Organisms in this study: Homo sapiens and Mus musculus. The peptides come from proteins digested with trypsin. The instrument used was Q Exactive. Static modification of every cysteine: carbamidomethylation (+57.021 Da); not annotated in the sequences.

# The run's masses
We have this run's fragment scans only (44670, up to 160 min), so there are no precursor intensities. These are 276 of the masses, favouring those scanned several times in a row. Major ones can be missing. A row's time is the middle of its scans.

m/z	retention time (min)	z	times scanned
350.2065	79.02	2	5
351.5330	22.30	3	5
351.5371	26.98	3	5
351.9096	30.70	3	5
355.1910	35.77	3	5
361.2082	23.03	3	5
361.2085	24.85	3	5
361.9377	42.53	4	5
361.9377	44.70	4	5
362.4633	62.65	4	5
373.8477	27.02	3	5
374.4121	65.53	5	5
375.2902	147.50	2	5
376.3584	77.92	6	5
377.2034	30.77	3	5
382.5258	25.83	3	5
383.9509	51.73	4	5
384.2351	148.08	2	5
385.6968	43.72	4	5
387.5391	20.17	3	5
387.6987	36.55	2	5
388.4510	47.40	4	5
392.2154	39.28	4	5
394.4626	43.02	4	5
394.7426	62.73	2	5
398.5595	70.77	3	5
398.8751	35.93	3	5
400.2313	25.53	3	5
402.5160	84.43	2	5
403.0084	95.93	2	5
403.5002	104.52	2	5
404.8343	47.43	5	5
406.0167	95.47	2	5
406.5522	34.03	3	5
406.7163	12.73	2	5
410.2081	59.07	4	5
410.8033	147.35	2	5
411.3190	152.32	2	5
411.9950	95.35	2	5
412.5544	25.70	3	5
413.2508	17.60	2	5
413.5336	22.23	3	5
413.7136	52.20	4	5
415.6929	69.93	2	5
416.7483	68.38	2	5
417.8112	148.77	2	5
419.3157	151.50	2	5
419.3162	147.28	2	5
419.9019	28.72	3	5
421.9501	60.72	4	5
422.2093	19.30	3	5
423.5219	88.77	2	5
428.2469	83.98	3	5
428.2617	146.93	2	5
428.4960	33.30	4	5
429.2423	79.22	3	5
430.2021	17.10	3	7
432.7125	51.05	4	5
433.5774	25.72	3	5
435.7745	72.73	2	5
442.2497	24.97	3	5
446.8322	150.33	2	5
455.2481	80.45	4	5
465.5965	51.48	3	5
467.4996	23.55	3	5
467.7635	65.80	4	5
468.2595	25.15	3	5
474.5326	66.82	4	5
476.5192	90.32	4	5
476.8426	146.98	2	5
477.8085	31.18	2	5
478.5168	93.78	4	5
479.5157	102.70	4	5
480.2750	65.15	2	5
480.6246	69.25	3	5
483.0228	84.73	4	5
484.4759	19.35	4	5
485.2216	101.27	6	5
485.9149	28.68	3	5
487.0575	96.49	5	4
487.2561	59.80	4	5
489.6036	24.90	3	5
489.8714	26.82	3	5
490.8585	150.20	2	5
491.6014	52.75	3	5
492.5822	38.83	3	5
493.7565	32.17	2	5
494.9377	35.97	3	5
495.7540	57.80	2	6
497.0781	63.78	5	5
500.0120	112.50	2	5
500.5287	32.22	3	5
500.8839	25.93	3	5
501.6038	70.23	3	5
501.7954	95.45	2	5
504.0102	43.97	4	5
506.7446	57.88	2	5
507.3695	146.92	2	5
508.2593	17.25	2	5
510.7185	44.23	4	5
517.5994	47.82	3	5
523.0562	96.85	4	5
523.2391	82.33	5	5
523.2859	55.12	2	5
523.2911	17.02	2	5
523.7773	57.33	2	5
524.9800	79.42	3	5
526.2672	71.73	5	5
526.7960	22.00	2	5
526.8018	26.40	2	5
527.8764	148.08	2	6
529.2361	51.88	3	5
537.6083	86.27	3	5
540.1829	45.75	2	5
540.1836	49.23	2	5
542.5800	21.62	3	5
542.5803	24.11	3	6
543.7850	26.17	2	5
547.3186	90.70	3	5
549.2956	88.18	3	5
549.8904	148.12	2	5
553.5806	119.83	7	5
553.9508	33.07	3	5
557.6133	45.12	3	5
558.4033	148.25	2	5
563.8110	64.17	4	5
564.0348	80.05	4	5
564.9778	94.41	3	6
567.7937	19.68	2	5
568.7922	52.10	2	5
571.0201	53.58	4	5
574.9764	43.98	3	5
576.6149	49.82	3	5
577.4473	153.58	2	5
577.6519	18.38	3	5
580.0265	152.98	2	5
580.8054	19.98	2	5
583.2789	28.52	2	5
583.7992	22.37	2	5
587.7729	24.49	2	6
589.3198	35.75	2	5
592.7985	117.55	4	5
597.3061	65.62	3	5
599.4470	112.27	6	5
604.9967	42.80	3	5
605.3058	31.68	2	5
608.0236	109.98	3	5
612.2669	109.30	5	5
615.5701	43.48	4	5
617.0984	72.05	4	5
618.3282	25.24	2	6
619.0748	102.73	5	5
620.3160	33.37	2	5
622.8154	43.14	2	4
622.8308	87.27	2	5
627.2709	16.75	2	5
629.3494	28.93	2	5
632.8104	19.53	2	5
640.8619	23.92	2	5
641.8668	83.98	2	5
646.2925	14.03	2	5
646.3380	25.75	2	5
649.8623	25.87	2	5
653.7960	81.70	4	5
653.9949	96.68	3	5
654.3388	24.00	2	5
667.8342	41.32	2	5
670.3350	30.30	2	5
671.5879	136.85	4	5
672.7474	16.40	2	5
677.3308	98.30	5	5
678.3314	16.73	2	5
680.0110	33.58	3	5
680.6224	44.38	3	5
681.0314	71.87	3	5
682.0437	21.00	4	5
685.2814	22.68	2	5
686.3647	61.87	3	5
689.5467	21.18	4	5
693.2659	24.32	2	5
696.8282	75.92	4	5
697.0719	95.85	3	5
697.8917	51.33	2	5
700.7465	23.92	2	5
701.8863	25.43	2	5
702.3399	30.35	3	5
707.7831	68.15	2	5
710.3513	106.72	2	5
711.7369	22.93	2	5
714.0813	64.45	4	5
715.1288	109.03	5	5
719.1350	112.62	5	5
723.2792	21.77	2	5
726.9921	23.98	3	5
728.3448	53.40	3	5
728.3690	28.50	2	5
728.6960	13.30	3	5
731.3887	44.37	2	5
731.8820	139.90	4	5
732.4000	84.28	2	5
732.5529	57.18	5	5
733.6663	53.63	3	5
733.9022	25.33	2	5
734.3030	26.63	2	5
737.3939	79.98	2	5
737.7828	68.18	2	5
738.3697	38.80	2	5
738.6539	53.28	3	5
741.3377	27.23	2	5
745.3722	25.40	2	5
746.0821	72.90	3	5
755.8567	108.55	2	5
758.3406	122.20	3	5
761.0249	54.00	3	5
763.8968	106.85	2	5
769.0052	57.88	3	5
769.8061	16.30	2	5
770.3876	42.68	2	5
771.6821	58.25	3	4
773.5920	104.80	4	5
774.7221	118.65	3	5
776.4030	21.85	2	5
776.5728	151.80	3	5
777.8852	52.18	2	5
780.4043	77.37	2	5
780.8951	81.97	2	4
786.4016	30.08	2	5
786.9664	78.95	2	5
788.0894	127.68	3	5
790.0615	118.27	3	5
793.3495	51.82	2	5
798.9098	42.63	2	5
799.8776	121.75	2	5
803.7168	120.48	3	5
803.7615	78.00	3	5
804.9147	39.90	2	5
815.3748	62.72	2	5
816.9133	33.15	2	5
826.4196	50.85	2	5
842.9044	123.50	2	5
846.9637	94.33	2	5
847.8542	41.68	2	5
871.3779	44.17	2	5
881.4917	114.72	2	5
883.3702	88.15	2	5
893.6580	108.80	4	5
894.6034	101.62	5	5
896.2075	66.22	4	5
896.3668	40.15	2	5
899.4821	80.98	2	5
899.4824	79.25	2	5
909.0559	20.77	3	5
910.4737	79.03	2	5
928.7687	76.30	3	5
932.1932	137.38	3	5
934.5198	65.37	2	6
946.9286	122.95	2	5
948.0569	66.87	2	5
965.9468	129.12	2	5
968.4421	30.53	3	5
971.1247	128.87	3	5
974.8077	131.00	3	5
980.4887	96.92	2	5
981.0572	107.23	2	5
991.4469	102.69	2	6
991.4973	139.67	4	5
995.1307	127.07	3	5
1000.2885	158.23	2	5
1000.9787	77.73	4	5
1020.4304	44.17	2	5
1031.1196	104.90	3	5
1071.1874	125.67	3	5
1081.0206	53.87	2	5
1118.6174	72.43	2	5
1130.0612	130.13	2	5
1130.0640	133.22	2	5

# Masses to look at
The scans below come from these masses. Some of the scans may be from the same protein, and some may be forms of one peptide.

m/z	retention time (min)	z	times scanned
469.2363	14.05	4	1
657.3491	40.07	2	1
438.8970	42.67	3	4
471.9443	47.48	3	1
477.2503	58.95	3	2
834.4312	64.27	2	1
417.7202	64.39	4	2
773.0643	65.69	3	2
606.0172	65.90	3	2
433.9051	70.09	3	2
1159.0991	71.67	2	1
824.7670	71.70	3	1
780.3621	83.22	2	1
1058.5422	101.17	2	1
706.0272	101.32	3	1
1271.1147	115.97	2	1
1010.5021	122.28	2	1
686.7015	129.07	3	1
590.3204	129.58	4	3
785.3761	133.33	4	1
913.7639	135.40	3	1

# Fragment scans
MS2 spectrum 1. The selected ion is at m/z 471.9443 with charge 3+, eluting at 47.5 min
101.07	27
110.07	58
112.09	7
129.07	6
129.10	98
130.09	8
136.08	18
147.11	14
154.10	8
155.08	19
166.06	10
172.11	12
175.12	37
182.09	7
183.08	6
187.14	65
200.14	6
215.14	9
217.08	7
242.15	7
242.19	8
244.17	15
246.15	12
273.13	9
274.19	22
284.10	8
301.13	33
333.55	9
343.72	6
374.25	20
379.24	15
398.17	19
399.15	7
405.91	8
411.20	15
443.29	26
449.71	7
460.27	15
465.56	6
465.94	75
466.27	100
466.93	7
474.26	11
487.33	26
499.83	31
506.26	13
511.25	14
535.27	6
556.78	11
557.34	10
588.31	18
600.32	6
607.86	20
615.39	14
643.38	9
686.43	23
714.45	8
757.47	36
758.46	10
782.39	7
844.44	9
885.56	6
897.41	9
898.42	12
Marked peaks: 175.12 y1 +R, 246.15 y2 +A, 374.25 y3 +K, 487.33 y4 +L, 615.39 y5 +Q, 686.43 y6 +A, 343.72 y6(2+), 757.47 y7 +A, 379.24 y7(2+), 885.56 y8 +K, 443.29 y8(2+), 499.83 y9(2+) +L, 557.34 y10(2+) +D, 607.86 y11(2+) +T, 643.38 y12(2+) +A, 182.09 b2-H2O, 183.08 b2-NH3, 398.17 b4-H2O, 399.15 b4-NH3, 511.25 b5-H2O, 782.39 b8-NH3, 101.07 a1, 172.11 a2, 465.94 precursor-H2O(3+), 466.27 precursor-NH3(3+), 200.14 int(KA), 217.08 int(TD), 242.15 int(QL), 242.19 int(LK), 112.09 imm. R-NH3
Peptide matches:
1. QATDLKAAQLKAR - 0.99
Source protein: G patch domain-containing protein 1 (GPATCH1, Q9BRR8)

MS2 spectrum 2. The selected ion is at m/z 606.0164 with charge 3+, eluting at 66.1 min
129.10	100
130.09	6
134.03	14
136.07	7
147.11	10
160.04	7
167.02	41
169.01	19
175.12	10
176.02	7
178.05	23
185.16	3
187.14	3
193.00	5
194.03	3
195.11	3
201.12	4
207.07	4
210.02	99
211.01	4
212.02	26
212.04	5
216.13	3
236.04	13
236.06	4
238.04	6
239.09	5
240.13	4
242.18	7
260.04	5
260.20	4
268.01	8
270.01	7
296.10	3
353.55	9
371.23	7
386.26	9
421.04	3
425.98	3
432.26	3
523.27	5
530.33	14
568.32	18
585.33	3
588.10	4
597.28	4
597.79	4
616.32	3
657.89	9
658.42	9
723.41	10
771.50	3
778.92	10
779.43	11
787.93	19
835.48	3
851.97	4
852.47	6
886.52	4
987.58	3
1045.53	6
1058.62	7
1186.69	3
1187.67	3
Marked peaks: 147.11 y1 +K, 260.20 y2 +L, 530.33 y5 +AAQ, 658.42 y6 +K, 771.50 y7 +L, 386.26 y7(2+), 886.52 y8 +D, 987.58 y9 +T, 1058.62 y10 +A, 1186.69 y11 +Q, 657.89 y12(2+) +K, 723.41 y13(2+) +M, 787.93 y14(2+) +E, 851.97 y15(2+) +K, 568.32 y15(3+), 242.18 b2 +IK, 371.23 b3 +E, 1045.53 b9, 523.27 b9(2+), 778.92 b14(2+), 129.10 y1-H2O, 130.09 y1-NH3, 585.33 y11-NH3(2+), 779.43 b14(2+) iso1, 852.47 y15(2+) iso1
Peptide matches:
1. IKEMKQATDLKAAQLK - 0.99
Source protein: G patch domain-containing protein 1 (GPATCH1, Q9BRR8)

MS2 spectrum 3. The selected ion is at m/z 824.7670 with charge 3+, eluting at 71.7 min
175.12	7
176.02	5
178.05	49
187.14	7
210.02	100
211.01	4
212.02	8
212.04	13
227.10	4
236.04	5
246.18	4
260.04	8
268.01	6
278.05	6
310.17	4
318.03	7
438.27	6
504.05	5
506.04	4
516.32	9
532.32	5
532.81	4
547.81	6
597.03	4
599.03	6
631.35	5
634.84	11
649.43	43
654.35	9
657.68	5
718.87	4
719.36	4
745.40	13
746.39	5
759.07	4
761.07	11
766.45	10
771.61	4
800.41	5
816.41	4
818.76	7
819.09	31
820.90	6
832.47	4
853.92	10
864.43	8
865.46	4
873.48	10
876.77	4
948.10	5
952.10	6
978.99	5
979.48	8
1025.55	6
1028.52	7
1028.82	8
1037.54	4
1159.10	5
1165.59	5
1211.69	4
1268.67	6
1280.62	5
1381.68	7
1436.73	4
Marked peaks: 175.12 y1 +R, 516.32 y4 +VKN, 631.35 y5 +D, 745.40 y6 +N, 873.48 y7 +K, 1165.59 y9 +EY, 1280.62 y10 +D, 1381.68 y11 +T, 853.92 y14(2+) +PEV, 766.45 b7, 654.35 b12(2+), 1436.73 b13 +E, 718.87 b13(2+), 800.41 b14(2+) +Y, 978.99 b17(2+) +KND, 1028.52 b18(2+) +V, 818.76 precursor-H2O(3+), 819.09 precursor-NH3(3+)
Peptide matches:
1. RSPSKPLPEVTDEYKNDVKNR - 0.99
Source protein: Lupus La protein (SSB, P05455)

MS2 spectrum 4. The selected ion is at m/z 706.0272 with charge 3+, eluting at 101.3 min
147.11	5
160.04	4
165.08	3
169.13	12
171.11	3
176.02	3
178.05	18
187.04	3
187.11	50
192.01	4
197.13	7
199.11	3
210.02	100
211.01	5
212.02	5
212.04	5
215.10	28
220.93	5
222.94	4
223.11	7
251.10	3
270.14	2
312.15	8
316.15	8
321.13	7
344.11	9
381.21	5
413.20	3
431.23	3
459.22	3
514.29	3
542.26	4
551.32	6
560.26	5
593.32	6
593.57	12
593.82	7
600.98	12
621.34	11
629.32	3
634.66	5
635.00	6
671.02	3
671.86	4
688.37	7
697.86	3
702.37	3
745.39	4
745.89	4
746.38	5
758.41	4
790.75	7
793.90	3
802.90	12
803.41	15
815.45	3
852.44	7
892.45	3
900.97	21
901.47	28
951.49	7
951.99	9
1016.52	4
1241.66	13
Marked peaks: 147.11 y1 +K, 381.21 y3 +AY, 551.32 y5 +GL, 688.37 y6 +H, 1016.52 y9 +DNV, 1241.66 y11 +PK, 621.34 y11(2+), 671.86 y12(2+) +T, 745.39 y13(2+) +F, 802.90 y14(2+) +D, 852.44 y15(2+) +V, 900.97 y16(2+) +P, 600.98 y16(3+), 951.49 y17(2+) +T, 634.66 y17(3+), 215.10 b2 +DV, 316.15 b3 +T, 413.20 b4 +P, 793.90 y14-H2O(2+), 892.45 y16-NH3(2+), 187.11 a2, 312.15 int(PVD), 459.22 int(PVDF), 635.00 y17(3+) iso1, 745.89 y13(2+) iso1, 803.41 y14(2+) iso1, 901.47 y16(2+) iso1, 951.99 y17(2+) iso1
Peptide matches:
1. DVTPVDFTPKDNVHGLAYK - 0.99
Source protein: G patch domain-containing protein 1 (GPATCH1, Q9BRR8)

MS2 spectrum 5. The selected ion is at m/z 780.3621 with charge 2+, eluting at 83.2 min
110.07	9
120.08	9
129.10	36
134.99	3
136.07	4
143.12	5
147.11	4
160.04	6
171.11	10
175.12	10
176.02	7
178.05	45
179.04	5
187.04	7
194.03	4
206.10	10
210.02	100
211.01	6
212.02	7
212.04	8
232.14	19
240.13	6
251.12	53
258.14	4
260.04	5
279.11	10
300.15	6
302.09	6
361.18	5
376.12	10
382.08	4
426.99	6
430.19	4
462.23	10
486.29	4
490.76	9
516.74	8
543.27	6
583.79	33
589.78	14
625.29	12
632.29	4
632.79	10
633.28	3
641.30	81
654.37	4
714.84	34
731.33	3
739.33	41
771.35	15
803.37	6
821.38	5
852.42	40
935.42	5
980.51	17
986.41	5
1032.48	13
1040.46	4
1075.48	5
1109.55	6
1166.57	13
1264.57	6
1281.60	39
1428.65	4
Marked peaks: 175.12 y1 +R, 232.14 y2 +G, 361.18 y3 +E, 462.23 y4 +T, 625.29 y5 +Y, 739.33 y6 +N, 852.42 y7 +I, 980.51 y8 +K, 490.76 y8(2+), 1109.55 y9 +E, 1166.57 y10 +G, 583.79 y10(2+), 1281.60 y11 +N(+0.98), 641.30 y11(2+), 1428.65 y12 +F, 714.84 y12(2+), 279.11 b2 +MF, 821.38 b7, 935.42 b8 +N, 1264.57 y11-NH3, 632.29 y11-H2O(2+), 632.79 y11-NH3(2+), 803.37 b7-H2O, 251.12 a2, 771.35 precursor-H2O(2+), 240.13 int(EK-H2O), 258.14 int(EK), 302.09 int(N(+0.98)GE), 430.19 int(N(+0.98)GEK), 120.08 imm. F, 136.07 imm. Y
Peptide matches:
1. MFN(+0.98)GEKINYTEGR - 0.99
Source protein: Glucose-6-phosphate isomerase (GPI, P06744)

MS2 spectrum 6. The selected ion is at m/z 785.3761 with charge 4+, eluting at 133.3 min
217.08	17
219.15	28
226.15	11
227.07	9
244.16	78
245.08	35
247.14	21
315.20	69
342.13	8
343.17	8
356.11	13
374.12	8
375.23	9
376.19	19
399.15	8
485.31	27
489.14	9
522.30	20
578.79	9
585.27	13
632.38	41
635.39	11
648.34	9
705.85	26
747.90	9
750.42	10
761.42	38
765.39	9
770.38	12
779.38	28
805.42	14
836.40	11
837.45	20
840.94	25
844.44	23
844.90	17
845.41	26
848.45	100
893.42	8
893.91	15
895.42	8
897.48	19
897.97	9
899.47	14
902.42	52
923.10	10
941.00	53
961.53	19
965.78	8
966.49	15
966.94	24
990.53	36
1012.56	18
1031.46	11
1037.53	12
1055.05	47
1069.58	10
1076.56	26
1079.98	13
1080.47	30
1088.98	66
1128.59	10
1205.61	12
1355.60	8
Marked peaks: 244.16 y2 +PK, 315.20 y3 +A, 485.31 y5 +GI, 632.38 y6 +F, 761.42 y7 +E, 848.45 y8 +S, 961.53 y9 +L, 1076.56 y10 +D, 1205.61 y11 +E, 585.27 b5, 899.47 b8 +KSV, 1012.56 b9 +L, 1069.58 b10 +G, 648.34 b12(2+) +PE, 705.85 b13(2+) +D, 779.38 b14(2+) +F, 844.90 b15(2+) +M, 902.42 b16(2+) +D, 966.94 b17(2+) +E, 1031.46 b18(2+) +E, 1088.98 b19(2+) +D, 1355.60 b24(2+), 226.15 y2-H2O, 770.38 b14-H2O(2+), 893.42 b16-H2O(2+), 893.91 b16-NH3(2+), 1079.98 b19-H2O(2+), 1080.47 b19-NH3(2+), 217.08 int(SE), 227.07 int(ED-H2O), 245.08 int(ED), 342.13 int(PED), 343.17 int(RAD), 356.11 int(DEE-H2O), 374.12 int(DEE), 399.15 int(GPED), 489.14 int(DEED)
Peptide matches:
1. QNRADKSVLGPEDFMDEEDLSEFGIAPK at M+1 - 0.99
Source protein: G patch domain-containing protein 1 (GPATCH1, Q9BRR8)

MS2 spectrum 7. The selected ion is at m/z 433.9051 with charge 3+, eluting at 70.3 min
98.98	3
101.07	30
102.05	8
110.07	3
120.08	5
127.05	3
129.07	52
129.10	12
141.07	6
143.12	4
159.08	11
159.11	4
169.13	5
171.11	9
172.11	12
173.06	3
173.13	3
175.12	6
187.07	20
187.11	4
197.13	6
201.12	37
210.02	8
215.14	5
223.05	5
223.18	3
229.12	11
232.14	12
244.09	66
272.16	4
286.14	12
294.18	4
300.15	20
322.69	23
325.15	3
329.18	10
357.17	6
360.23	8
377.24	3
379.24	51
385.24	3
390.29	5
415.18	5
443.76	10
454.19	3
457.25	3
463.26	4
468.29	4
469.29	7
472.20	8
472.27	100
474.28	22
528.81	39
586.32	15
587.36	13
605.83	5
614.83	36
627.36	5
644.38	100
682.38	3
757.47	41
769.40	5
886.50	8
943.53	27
Marked peaks: 175.12 y1 +R, 232.14 y2 +G, 360.23 y3 +K, 474.28 y4 +N, 587.36 y5 +L, 294.18 y5(2+), 644.38 y6 +G, 322.69 y6(2+), 757.47 y7 +I, 379.24 y7(2+), 886.50 y8 +E, 443.76 y8(2+), 943.53 y9 +G, 472.27 y9(2+), 528.81 y10(2+) +L, 586.32 y11(2+) +D, 614.83 y12(2+) +G, 129.07 b2 +AG, 244.09 b3 +D, 357.17 b4 +L, 172.11 y3-NH3(2+), 457.25 y4-NH3, 627.36 y6-NH3, 463.26 y9-H2O(2+), 605.83 y12-H2O(2+), 101.07 a2, 329.18 a4, 143.12 int(LG-CO), 159.08 int(GE-CO), 171.11 int(LG), 173.06 int(GD), 187.07 int(GE), 201.12 int(DL-CO), 229.12 int(DL), 286.14 int(GDL), 300.15 int(LGE), 415.18 int(DLGE), 102.05 imm. E
Peptide matches:
1. AGDLGEIGLNKGR - 0.99
Source protein: G patch domain-containing protein 1 (GPATCH1, Q9BRR8)

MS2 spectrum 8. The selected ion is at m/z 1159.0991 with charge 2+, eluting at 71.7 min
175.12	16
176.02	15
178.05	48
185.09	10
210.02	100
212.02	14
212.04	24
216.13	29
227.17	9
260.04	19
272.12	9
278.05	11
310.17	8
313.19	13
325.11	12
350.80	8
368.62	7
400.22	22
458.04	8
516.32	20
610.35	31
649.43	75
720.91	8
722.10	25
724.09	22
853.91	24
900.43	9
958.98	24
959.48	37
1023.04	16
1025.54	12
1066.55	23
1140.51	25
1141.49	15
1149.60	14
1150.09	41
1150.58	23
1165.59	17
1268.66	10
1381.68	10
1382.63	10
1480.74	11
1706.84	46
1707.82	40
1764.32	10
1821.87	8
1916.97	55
Marked peaks: 175.12 y1 +R, 516.32 y4 +VKN, 1165.59 y9, 1381.68 y11 +TD, 1480.74 y12 +V, 1706.84 y14 +PE, 853.91 y14(2+), 1916.97 y16 +PL, 958.98 y16(2+), 1023.04 y17(2+) +K, 1066.55 y18(2+) +S, 185.09 b2 +SP, 272.12 b3 +S, 400.22 b4 +K, 610.35 b6 +PL, 1149.60 precursor-H2O(2+), 1150.09 precursor-NH3(2+), 313.19 int(PSK), 959.48 y16(2+) iso1
Peptide matches:
1. SPSKPLPEVTDEYKNDVKNR at M+1 - 0.90
Source protein: Lupus La protein (SSB, P05455)

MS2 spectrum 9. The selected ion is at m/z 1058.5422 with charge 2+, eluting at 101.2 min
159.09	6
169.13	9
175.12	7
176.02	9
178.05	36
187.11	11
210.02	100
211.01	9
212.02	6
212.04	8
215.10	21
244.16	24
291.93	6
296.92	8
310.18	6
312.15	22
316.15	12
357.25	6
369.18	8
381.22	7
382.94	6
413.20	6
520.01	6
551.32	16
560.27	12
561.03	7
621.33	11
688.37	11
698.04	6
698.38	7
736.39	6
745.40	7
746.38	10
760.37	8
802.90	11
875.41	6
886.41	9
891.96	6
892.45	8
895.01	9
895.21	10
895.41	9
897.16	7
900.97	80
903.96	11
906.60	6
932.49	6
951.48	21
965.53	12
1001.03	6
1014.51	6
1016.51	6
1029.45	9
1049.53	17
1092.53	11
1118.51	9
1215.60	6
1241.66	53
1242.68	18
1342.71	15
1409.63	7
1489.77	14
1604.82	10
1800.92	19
The same neutral mass as scan 4, at another charge and at about the same time. Shared peaks include scan 4's y6, y9, y11, y11(2+), y13(2+), y14(2+), y16(2+) and y17(2+).
Marked peaks: 310.18 y2 +YK, 381.22 y3 +A, 551.32 y5 +GL, 688.37 y6 +H, 1016.51 y9 +DNV, 1241.66 y11 +PK, 621.33 y11(2+), 1342.71 y12 +T, 1489.77 y13 +F, 745.40 y13(2+), 1604.82 y14 +D, 802.90 y14(2+), 1800.92 y16 +PV, 900.97 y16(2+), 951.48 y17(2+) +T, 1001.03 y18(2+) +V, 215.10 b2 +DV, 316.15 b3 +T, 413.20 b4 +P, 875.41 b8, 1215.60 b11 +PKD, 903.96 b17(2+), 736.39 y13-H2O(2+), 891.96 y16-H2O(2+), 892.45 y16-NH3(2+), 187.11 a2, 1049.53 precursor-H2O(2+), 312.15 int(PVD), 560.27 int(PVDFT)
Peptide matches:
1. DVTPVDFTPKDNVHGLAYK - 0.99
Source protein: G patch domain-containing protein 1 (GPATCH1, Q9BRR8)

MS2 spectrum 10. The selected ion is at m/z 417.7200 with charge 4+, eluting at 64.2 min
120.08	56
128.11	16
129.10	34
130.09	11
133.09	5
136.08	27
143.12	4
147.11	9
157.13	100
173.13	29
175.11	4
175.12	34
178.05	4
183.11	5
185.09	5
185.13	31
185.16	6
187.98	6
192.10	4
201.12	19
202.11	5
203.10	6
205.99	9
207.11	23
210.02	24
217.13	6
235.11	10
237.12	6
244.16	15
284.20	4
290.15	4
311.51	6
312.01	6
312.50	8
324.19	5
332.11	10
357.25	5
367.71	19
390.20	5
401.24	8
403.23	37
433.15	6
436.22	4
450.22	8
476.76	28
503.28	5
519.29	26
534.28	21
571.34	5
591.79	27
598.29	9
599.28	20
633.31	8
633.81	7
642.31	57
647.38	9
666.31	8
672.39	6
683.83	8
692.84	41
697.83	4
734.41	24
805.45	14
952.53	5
Marked peaks: 175.12 y1 +R, 290.15 y2 +D, 519.29 y4 +TK, 647.38 y5 +K, 324.19 y5(2+), 734.41 y6 +S, 367.71 y6(2+), 805.45 y7 +A, 403.23 y7(2+), 952.53 y8 +F, 476.76 y8(2+), 534.28 y9(2+) +D, 591.79 y10(2+) +D, 642.31 y11(2+) +T, 692.84 y12(2+) +T, 185.13 b2 +AI, 284.20 b3 +V, 683.83 y12-H2O(2+), 157.13 a2, 173.13 int(VT-CO), 175.11 int(TT-CO), 183.11 int(VT-H2O), 185.09 int(TT-H2O), 201.12 int(VT), 203.10 int(TT), 332.11 int(TDD), 433.15 int(TTDD), 120.08 imm. F
Peptide matches:
1. AIVTTDDFASKTKDR - 0.99
Source protein: G patch domain-containing protein 1 (GPATCH1, Q9BRR8)

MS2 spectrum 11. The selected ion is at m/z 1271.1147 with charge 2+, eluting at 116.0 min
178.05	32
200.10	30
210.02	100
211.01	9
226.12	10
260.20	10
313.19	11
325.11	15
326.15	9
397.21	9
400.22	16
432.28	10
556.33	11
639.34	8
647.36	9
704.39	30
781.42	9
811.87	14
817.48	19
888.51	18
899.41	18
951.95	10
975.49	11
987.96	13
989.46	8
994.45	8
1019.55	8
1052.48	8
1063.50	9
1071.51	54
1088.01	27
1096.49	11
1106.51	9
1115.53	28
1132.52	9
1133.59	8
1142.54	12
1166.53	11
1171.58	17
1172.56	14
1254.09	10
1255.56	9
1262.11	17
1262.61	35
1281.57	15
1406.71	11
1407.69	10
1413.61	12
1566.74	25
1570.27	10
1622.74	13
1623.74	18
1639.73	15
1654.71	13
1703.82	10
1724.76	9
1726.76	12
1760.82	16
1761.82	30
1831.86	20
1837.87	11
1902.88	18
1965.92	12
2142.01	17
Marked peaks: 260.20 y2 +LK, 432.28 y4 +AT, 647.36 y7 +GGT, 704.39 y8 +G, 817.48 y9 +L, 888.51 y10 +A, 1019.55 y11 +M, 1133.59 y12 +N, 1406.71 y14 +SW, 1566.74 y15 +C, 1703.82 y16 +H, 1760.82 y17 +G, 1831.86 y18 +A, 1902.88 y19 +A, 951.95 y19(2+), 2142.01 y22 +PAA, 1071.51 y22(2+), 1171.58 y24(2+) +LS, 200.10 b2 +AQ, 313.19 b3 +L, 400.22 b4 +S, 639.34 b7 +PAA, 781.42 b9 +AA, 975.49 b11 +GH, 1724.76 b17, 1837.87 b18 +L, 1106.51 y23-NH3(2+), 1132.52 b24-H2O(2+), 1262.11 precursor-H2O(2+), 1262.61 precursor-NH3(2+), 1761.82 y17 iso1
Peptide matches:
1. AQLSPAAAAGHCSWNMALGGGTATLK - 0.99
Source protein: G patch domain-containing protein 1 (GPATCH1, Q9BRR8)

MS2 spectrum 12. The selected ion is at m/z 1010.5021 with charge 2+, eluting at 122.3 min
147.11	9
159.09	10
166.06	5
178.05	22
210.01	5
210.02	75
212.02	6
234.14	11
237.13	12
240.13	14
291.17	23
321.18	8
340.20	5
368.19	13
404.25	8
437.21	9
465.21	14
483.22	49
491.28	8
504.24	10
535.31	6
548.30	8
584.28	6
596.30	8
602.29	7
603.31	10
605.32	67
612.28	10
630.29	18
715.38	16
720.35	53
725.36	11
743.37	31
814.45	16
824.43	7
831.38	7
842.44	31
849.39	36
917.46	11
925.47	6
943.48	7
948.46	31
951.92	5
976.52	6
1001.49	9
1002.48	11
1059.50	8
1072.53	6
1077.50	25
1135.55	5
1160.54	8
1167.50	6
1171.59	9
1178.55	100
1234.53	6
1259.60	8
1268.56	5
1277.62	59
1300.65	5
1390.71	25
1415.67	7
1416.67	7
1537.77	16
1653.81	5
Marked peaks: 147.11 y1 +K, 234.14 y2 +S, 291.17 y3 +G, 404.25 y4 +L, 491.28 y5 +S, 548.30 y6 +G, 605.32 y7 +G, 831.38 y9 +EN(-17.03), 1059.50 y11 +EV, 1160.54 y12 +T, 1259.60 y13 +V, 1415.67 b13, 240.13 b2-H2O, 368.19 b4-H2O, 483.22 b5-H2O, 630.29 b6-H2O, 743.37 b7-H2O, 842.44 b8-H2O, 943.48 b9-H2O, 1072.53 b10-H2O, 1171.59 b11-H2O, 1300.65 b12-H2O, 1001.49 precursor-H2O(2+), 1416.67 b13 iso1
Peptide matches:
1. EKGADFLVTEVEN(-17.03)GGSLGSK - 0.75
Source protein: Pyruvate kinase PKM (Pkm, P52480, Mus musculus), if the peptide is right

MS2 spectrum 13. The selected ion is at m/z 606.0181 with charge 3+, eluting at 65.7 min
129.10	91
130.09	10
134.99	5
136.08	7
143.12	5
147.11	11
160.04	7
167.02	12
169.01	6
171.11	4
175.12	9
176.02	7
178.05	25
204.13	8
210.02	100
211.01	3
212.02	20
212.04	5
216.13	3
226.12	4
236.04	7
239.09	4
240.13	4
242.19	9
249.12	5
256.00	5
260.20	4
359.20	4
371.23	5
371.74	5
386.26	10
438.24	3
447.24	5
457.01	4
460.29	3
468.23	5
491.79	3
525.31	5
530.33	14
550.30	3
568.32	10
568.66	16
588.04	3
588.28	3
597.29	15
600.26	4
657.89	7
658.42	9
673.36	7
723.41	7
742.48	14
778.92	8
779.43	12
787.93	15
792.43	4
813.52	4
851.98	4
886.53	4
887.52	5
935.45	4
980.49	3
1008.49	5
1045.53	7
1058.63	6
The same precursor as scan 2 and at about the same time. Shared peaks include scan 2's y7(2+), y8, y10, y12(2+), y13(2+), y14(2+), y15(2+) and y15(3+).
Marked peaks: 147.11 y1 +K, 260.20 y2 +L, 530.33 y5 +AAQ, 658.42 y6 +K, 386.26 y7(2+) +L, 886.53 y8 +D, 1058.63 y10 +AT, 657.89 y12(2+) +KQ, 723.41 y13(2+) +M, 787.93 y14(2+) +E, 851.98 y15(2+) +K, 568.32 y15(3+), 242.19 b2 +IK, 371.23 b3 +E, 1045.53 b9, 778.92 b14(2+), 129.10 y1-H2O, 130.09 y1-NH3, 568.66 y15(3+) iso1, 779.43 b14(2+) iso1
Peptide matches:
1. IKEMKQATDLKAAQLK - 0.99
Source protein: G patch domain-containing protein 1 (GPATCH1, Q9BRR8)

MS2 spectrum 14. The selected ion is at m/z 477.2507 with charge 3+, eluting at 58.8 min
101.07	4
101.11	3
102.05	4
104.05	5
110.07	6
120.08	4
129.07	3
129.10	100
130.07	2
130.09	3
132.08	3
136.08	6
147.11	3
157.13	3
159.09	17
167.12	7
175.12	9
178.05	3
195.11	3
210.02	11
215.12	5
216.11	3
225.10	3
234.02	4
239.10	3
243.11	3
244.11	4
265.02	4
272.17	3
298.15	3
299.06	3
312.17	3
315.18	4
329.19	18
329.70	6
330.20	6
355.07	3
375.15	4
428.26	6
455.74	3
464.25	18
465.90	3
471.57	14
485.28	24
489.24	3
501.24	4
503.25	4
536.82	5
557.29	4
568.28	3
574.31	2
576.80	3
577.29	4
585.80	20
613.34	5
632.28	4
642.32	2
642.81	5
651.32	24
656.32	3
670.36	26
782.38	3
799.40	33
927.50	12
Marked peaks: 175.12 y1 +R, 272.17 y2 +P, 329.19 y3 +G, 428.26 y4 +V, 485.28 y5 +G, 613.34 y6 +Q, 670.36 y7 +G, 799.40 y8 +E, 927.50 y9 +K, 464.25 y9(2+), 557.29 y10(2+) +W, 585.80 y11(2+) +G, 651.32 y12(2+) +M, 503.25 b4, 312.17 y3-NH3, 782.38 y8-NH3, 455.74 y9-NH3(2+), 576.80 y11-H2O(2+), 577.29 y11-NH3(2+), 642.32 y12-H2O(2+), 642.81 y12-NH3(2+), 243.11 b2-NH3, 101.11 a1, 471.57 precursor-NH3(3+), 315.18 int(WK), 375.15 int(MGW), 501.24 int(GWKE), 101.07 imm. Q, 102.05 imm. E, 104.05 imm. M, 159.09 imm. W
Peptide matches:
1. KMGWKEGQGVGPR - 0.99
Source protein: G patch domain-containing protein 1 (GPATCH1, Q9BRR8)

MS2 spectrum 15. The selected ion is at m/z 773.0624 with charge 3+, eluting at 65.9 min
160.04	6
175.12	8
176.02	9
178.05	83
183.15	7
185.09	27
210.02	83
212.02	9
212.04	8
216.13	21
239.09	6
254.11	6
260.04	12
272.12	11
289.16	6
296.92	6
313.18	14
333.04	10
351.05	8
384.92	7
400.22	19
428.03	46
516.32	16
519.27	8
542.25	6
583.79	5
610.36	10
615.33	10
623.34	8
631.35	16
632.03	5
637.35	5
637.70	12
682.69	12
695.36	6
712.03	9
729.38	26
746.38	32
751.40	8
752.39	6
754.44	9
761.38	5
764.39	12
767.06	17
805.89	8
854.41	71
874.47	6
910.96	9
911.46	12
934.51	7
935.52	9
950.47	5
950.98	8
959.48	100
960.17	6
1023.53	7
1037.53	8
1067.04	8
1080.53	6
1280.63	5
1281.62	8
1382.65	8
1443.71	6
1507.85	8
Against scan 3, this peptide measures about 155.11 Da lighter. Shared peaks include scan 3's y1, y4 and y5.
Marked peaks: 175.12 y1 +R, 289.16 y2 +N, 516.32 y4 +VK, 631.35 y5 +D, 746.38 y6 +N(+0.98), 874.47 y7 +K, 1037.53 y8 +Y, 519.27 y8(2+), 583.79 y9(2+) +E, 1281.62 y10 +D, 1382.65 y11 +T, 805.89 y13(2+) +EV, 854.41 y14(2+) +P, 910.96 y15(2+) +L, 959.48 y16(2+) +P, 1023.53 y17(2+) +K, 682.69 y17(3+), 1067.04 y18(2+) +S, 185.09 b2 +SP, 272.12 b3 +S, 400.22 b4 +K, 610.36 b6 +PL, 935.52 b9 +PEV, 1280.63 b12 +TDE, 1443.71 b13 +Y, 950.47 y16-H2O(2+), 254.11 b3-H2O, 767.06 precursor-H2O(3+), 216.13 int(SK), 313.18 int(PSK), 542.25 int(PEVTD), 637.35 int(PLPEVT), 911.46 y15(2+) iso1, 950.98 y16-H2O(2+) iso1
Peptide matches:
1. SPSKPLPEVTDEYKN(+0.98)DVKNR - 0.99
Source protein: Lupus La protein (SSB, P05455)

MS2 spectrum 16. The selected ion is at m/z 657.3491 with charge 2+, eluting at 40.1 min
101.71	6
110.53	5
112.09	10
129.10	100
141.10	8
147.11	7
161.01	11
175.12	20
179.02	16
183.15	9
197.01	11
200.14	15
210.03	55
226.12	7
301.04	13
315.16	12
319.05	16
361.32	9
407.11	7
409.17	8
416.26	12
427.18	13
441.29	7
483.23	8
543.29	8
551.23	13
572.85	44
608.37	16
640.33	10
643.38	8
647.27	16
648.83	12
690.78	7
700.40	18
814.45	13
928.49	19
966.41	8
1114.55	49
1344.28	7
Marked peaks: 175.12 y1 +R, 416.26 y3 +QL, 643.38 y5 +NL, 700.40 y6 +G, 814.45 y7 +N, 928.49 y8 +N, 1114.55 y10 +DA, 200.14 b2 +AK, 315.16 b3 +D, 483.23 b5-NH3, 648.83 precursor-NH3(2+), 112.09 imm. R-NH3
Peptide matches:
1. AKDANNGNLQLR - 0.99
Source protein: Lupus La protein (SSB, P05455)

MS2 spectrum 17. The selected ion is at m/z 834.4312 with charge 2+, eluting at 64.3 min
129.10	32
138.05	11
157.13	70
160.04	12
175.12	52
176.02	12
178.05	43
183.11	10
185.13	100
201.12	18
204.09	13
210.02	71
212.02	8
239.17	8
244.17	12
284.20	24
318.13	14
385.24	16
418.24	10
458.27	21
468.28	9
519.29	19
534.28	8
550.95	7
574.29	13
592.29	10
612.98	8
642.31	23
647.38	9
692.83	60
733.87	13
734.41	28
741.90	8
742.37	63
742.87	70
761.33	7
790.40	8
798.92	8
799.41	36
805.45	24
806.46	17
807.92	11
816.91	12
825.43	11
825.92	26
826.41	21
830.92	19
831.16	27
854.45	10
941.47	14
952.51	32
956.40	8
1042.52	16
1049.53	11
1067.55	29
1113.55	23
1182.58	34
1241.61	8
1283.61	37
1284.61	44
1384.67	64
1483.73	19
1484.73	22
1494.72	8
Same neutral mass as scan 10, in a different charge state and at about the same time. The peaks in common include that scan's y4, y5, y6, y7, y8, y9(2+), y11(2+) and y12(2+).
Marked peaks: 175.12 y1 +R, 418.24 y3 +KD, 519.29 y4 +T, 647.38 y5 +K, 734.41 y6 +S, 805.45 y7 +A, 952.51 y8 +F, 1067.55 y9 +D, 534.28 y9(2+), 1182.58 y10 +D, 1283.61 y11 +T, 642.31 y11(2+), 1384.67 y12 +T, 692.83 y12(2+), 1483.73 y13 +V, 742.37 y13(2+), 798.92 y14(2+) +I, 185.13 b2 +AI, 284.20 b3 +V, 385.24 b4 +T, 1049.53 y9-H2O, 733.87 y13-NH3(2+), 790.40 y14-NH3(2+), 468.28 b5-H2O, 157.13 a2, 825.43 precursor-H2O(2+), 825.92 precursor-NH3(2+), 183.11 int(VT-H2O), 201.12 int(VT), 318.13 int(TTD), 742.87 y13(2+) iso1, 1284.61 y11 iso1, 1484.73 y13 iso1
Peptide matches:
1. AIVTTDDFASKTKDR - 0.99
Source protein: G patch domain-containing protein 1 (GPATCH1, Q9BRR8)
Looks chimeric with: GPPRPRPAPAVGEAEDKENQQATSGPNQPSVR, charge 4, m/z 835.17; its peaks: 458.27 y4, 854.45 y8, 941.47 y9, 1042.52 y10, 1241.61 y12

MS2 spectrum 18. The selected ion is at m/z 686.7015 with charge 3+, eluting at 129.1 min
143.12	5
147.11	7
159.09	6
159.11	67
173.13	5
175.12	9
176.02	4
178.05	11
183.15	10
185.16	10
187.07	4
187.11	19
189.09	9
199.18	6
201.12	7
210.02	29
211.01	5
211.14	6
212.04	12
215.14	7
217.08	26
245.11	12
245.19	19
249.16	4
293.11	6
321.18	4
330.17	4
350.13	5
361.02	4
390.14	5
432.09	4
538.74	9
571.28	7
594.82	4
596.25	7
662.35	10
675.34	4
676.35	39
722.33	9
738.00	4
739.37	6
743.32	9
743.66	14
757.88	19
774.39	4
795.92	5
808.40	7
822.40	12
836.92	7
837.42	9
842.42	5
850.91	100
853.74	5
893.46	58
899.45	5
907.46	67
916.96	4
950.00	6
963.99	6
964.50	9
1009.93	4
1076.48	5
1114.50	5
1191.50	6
Marked peaks: 245.19 y2 +IL, 571.28 b10(2+), 676.35 b12(2+) +PI, 757.88 b13(2+) +Y, 822.40 b14(2+) +E, 850.91 b15(2+) +G, 907.46 b16(2+) +L, 963.99 b17(2+) +I, 964.50 y17-NH3(2+), 350.13 int(YEG)
Peptide matches:
1. LRRESPESEGPIYEGLIL - 0.90
Source protein: Vacuolar protein sorting-associated protein 35 (VPS35, Q96QK1)

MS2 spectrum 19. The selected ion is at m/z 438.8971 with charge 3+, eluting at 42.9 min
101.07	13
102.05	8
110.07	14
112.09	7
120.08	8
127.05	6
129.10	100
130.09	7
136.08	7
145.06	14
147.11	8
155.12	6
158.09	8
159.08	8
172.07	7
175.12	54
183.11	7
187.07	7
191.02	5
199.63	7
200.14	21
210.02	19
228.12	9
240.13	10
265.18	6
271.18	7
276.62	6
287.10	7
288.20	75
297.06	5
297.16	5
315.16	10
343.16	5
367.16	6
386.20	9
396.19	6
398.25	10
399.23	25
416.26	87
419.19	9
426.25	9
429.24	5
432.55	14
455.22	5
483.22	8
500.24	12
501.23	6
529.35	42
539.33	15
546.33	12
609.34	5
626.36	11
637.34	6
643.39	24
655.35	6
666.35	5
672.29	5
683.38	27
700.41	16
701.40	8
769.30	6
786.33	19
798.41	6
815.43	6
Against scan 16, the neutral mass is about 0.99 Da heavier. The peaks in common include that scan's b2, b3, y1, y3, y5 and y6. Shifted by that mass: scan 16's y7 to 815.43.
Marked peaks: 175.12 y1 +R, 288.20 y2 +L, 416.26 y3 +Q, 529.35 y4 +L, 265.18 y4(2+), 643.39 y5 +N, 700.41 y6 +G, 815.43 y7 +N(+0.98), 200.14 b2 +AK, 315.16 b3 +D, 386.20 b4 +A, 500.24 b5 +N, 672.29 b7 +N(+0.98)G, 786.33 b8 +N, 158.09 y1-NH3, 271.18 y2-NH3, 398.25 y3-H2O, 399.23 y3-NH3, 626.36 y5-NH3, 683.38 y6-NH3, 798.41 y7-NH3, 183.11 b2-NH3, 297.16 b3-H2O, 483.22 b5-NH3, 769.30 b8-NH3, 159.08 int(DA-CO), 172.07 int(GN), 187.07 int(DA), 287.10 int(NN(+0.98)G), 101.07 imm. Q, 112.09 imm. R-NH3
Peptide matches:
1. AKDANN(+0.98)GNLQLR - 0.95
Source protein: Lupus La protein (SSB, P05455)

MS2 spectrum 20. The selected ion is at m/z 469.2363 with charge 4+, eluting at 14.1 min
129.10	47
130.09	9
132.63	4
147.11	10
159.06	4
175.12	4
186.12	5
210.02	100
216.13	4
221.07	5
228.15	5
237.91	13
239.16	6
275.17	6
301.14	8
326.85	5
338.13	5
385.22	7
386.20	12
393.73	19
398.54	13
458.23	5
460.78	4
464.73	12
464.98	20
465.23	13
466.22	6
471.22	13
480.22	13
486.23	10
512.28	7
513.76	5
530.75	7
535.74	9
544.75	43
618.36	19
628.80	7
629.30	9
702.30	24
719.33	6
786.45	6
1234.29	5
Marked peaks: 147.11 y1 +K, 275.17 y2 +Q, 618.36 y5 +SKQ, 786.45 y7 +PA, 393.73 y7(2+), 228.15 b2 +AR, 486.23 b4 +EE, 702.30 b6 +TD, 480.22 b8(2+) +KE, 544.75 b9(2+) +E, 628.80 b11(2+) +PA, 129.10 y1-H2O, 130.09 y1-NH3, 385.22 y3-H2O, 386.20 y3-NH3, 513.76 y9-H2O(2+), 471.22 b8-H2O(2+), 535.74 b9-H2O(2+), 458.23 a4, 464.73 precursor-H2O(4+), 464.98 precursor-NH3(4+), 216.13 int(SK), 512.28 int(PASKQ), 465.23 precursor-NH3(4+) iso1, 629.30 b11(2+) iso1
Peptide matches:
1. AREETDKEEPASKQQK - 0.99
Source protein: Lupus La protein (SSB, P05455)

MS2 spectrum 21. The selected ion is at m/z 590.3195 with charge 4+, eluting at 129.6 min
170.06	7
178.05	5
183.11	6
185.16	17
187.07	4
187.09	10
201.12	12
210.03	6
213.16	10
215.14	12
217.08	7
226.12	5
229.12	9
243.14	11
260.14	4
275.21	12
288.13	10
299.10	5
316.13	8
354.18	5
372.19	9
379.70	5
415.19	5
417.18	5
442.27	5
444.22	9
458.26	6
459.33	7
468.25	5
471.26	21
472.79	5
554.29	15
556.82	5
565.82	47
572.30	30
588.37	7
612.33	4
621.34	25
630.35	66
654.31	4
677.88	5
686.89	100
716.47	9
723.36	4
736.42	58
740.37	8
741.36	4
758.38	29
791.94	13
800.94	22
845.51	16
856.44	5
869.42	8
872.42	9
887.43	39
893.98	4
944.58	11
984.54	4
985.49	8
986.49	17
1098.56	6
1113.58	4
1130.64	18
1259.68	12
Marked peaks: 275.21 y2 +KK, 459.33 y4 +AL, 588.37 y5 +E, 716.47 y6 +K, 845.51 y7 +E, 944.58 y8 +V, 472.79 y8(2+), 1130.64 y10 +GE, 565.82 y10(2+), 1259.68 y11 +E, 630.35 y11(2+), 686.89 y12(2+) +L, 458.26 y12(3+), 736.42 y13(2+) +V, 800.94 y14(2+) +E, 893.98 y15(2+) +W, 372.19 b3 +NKE, 471.26 b4 +V, 572.30 b5 +T, 758.38 b6 +W, 379.70 b6(2+), 887.43 b7 +E, 444.22 b7(2+), 986.49 b8 +V, 556.82 y10-H2O(2+), 621.34 y11-H2O(2+), 677.88 y12-H2O(2+), 791.94 y14-H2O(2+), 226.12 b2-NH3, 354.18 b3-H2O, 554.29 b5-H2O, 740.37 b6-H2O, 741.36 b6-NH3, 869.42 b7-H2O, 183.11 int(VT-H2O), 185.16 int(VL-CO), 187.07 int(EG), 201.12 int(VT), 213.16 int(VL), 215.14 int(LE-CO), 229.12 int(EV), 243.14 int(LE), 260.14 int(TW-CO), 288.13 int(TW), 316.13 int(WE), 417.18 int(TWE), 442.27 int(KEAL)
Peptide matches:
1. NKEVTWEVLEGEVEKEALKK - 0.99
Source protein: Lupus La protein (SSB, P05455)

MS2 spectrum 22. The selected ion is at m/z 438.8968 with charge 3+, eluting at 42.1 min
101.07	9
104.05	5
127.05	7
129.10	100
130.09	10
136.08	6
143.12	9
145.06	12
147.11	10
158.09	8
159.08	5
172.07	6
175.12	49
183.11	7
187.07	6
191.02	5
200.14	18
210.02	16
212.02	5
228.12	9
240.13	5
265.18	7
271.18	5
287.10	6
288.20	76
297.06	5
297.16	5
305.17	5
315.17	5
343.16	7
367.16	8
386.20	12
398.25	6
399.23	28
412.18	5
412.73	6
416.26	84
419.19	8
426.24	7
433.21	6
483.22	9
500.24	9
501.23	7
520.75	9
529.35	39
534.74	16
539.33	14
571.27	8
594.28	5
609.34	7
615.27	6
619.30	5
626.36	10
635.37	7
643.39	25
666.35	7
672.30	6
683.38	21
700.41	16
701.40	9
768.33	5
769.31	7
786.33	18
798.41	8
The same precursor as scan 19. Shared peaks include scan 19's b8, y1, y2, y3, y4, y4(2+), y5 and y6.
Marked peaks: 175.12 y1 +R, 288.20 y2 +L, 416.26 y3 +Q, 529.35 y4 +L, 265.18 y4(2+), 643.39 y5 +N, 700.41 y6 +G, 200.14 b2 +AK, 315.17 b3 +D, 386.20 b4 +A, 500.24 b5 +N, 615.27 b6 +N(+0.98), 672.30 b7 +G, 786.33 b8 +N, 158.09 y1-NH3, 271.18 y2-NH3, 398.25 y3-H2O, 399.23 y3-NH3, 626.36 y5-NH3, 683.38 y6-NH3, 798.41 y7-NH3, 183.11 b2-NH3, 297.16 b3-H2O, 483.22 b5-NH3, 768.33 b8-H2O, 769.31 b8-NH3, 159.08 int(DA-CO), 172.07 int(GN), 187.07 int(DA), 287.10 int(NN(+0.98)G), 101.07 imm. Q
Peptide matches:
1. AKDANN(+0.98)GNLQLR - 0.80
2. AKDAN(+0.98)NGNLQLR - 0.15
Localization is not certain.
Source protein: Lupus La protein (SSB, P05455)

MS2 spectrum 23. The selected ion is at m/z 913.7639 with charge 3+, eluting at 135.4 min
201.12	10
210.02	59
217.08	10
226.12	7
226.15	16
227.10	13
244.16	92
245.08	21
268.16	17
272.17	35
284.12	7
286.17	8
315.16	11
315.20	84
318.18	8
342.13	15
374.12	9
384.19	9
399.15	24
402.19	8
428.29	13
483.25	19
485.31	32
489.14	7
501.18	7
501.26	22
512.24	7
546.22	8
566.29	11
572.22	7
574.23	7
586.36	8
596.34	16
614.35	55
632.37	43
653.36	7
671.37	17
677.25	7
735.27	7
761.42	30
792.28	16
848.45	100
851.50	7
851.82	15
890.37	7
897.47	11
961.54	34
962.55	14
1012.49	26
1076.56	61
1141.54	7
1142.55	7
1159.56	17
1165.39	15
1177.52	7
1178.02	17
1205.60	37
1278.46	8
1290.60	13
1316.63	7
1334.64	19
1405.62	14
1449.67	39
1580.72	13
Marked peaks: 244.16 y2 +PK, 315.20 y3 +A, 485.31 y5 +GI, 632.37 y6 +F, 761.42 y7 +E, 848.45 y8 +S, 961.54 y9 +L, 1076.56 y10 +D, 1205.60 y11 +E, 1334.64 y12 +E, 1449.67 y13 +D, 1580.72 y14 +M, 315.16 b3 +ADK, 402.19 b4 +S, 501.26 b5 +V, 614.35 b6 +L, 671.37 b7 +G, 897.47 b9 +PE, 1012.49 b10 +D, 1159.56 b11 +F, 1290.60 b12 +M, 1405.62 b13 +D, 226.15 y2-H2O, 1316.63 y12-H2O, 384.19 b4-H2O, 483.25 b5-H2O, 596.34 b6-H2O, 653.36 b7-H2O, 586.36 a6, 201.12 int(LS), 217.08 int(SE), 227.10 int(PE), 245.08 int(ED), 268.16 int(LGP), 284.12 int(GPE), 318.18 int(FGI), 342.13 int(PED), 374.12 int(DEE), 399.15 int(GPED), 735.27 int(PEDFMD)
Peptide matches:
1. ADKSVLGPEDFMDEEDLSEFGIAPK - 0.99
Source protein: G patch domain-containing protein 1 (GPATCH1, Q9BRR8)

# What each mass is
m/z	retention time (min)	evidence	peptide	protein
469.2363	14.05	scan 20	AREETDKEEPASKQQK	SSB
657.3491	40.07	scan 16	AKDANNGNLQLR	SSB
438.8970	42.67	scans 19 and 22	AKDANN(+0.98)GNLQLR	SSB
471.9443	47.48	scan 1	QATDLKAAQLKAR	GPATCH1
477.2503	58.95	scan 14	KMGWKEGQGVGPR	GPATCH1
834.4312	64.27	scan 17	AIVTTDDFASKTKDR	GPATCH1
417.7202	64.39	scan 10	AIVTTDDFASKTKDR	GPATCH1
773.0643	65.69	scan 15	SPSKPLPEVTDEYKN(+0.98)DVKNR	SSB
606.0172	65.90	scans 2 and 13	IKEMKQATDLKAAQLK	GPATCH1
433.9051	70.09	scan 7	AGDLGEIGLNKGR	GPATCH1
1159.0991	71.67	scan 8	SPSKPLPEVTDEYKNDVKNR at M+1	SSB
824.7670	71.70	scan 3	RSPSKPLPEVTDEYKNDVKNR	SSB
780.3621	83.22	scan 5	MFN(+0.98)GEKINYTEGR	GPI
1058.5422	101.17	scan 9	DVTPVDFTPKDNVHGLAYK	GPATCH1
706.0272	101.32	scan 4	DVTPVDFTPKDNVHGLAYK	GPATCH1
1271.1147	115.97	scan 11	AQLSPAAAAGHCSWNMALGGGTATLK	GPATCH1
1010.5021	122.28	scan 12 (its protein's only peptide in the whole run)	EKGADFLVTEVEN(-17.03)GGSLGSK (uncertain)	Pkm, if the peptide is right (rests on one peptide)
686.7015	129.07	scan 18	LRRESPESEGPIYEGLIL	VPS35
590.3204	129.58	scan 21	NKEVTWEVLEGEVEKEALKK	SSB
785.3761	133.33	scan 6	QNRADKSVLGPEDFMDEEDLSEFGIAPK at M+1	GPATCH1
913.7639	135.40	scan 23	ADKSVLGPEDFMDEEDLSEFGIAPK	GPATCH1

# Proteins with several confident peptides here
- Scans 1, 2, 4, 6, 7, 9, 10, 11, 13, 14, 17 and 23: 9 peptides of G patch domain-containing protein 1 (GPATCH1, Q9BRR8). These scans cover residues 81-123, 162-174, 221-239, 265-277, 446-463 and 474-499 of its 931 residues.
- Scans 3, 8, 15, 16, 19, 20, 21 and 22: 5 peptides of Lupus La protein (SSB, P05455). These scans cover residues 91-111, 286-317 and 385-400 of its 408 residues.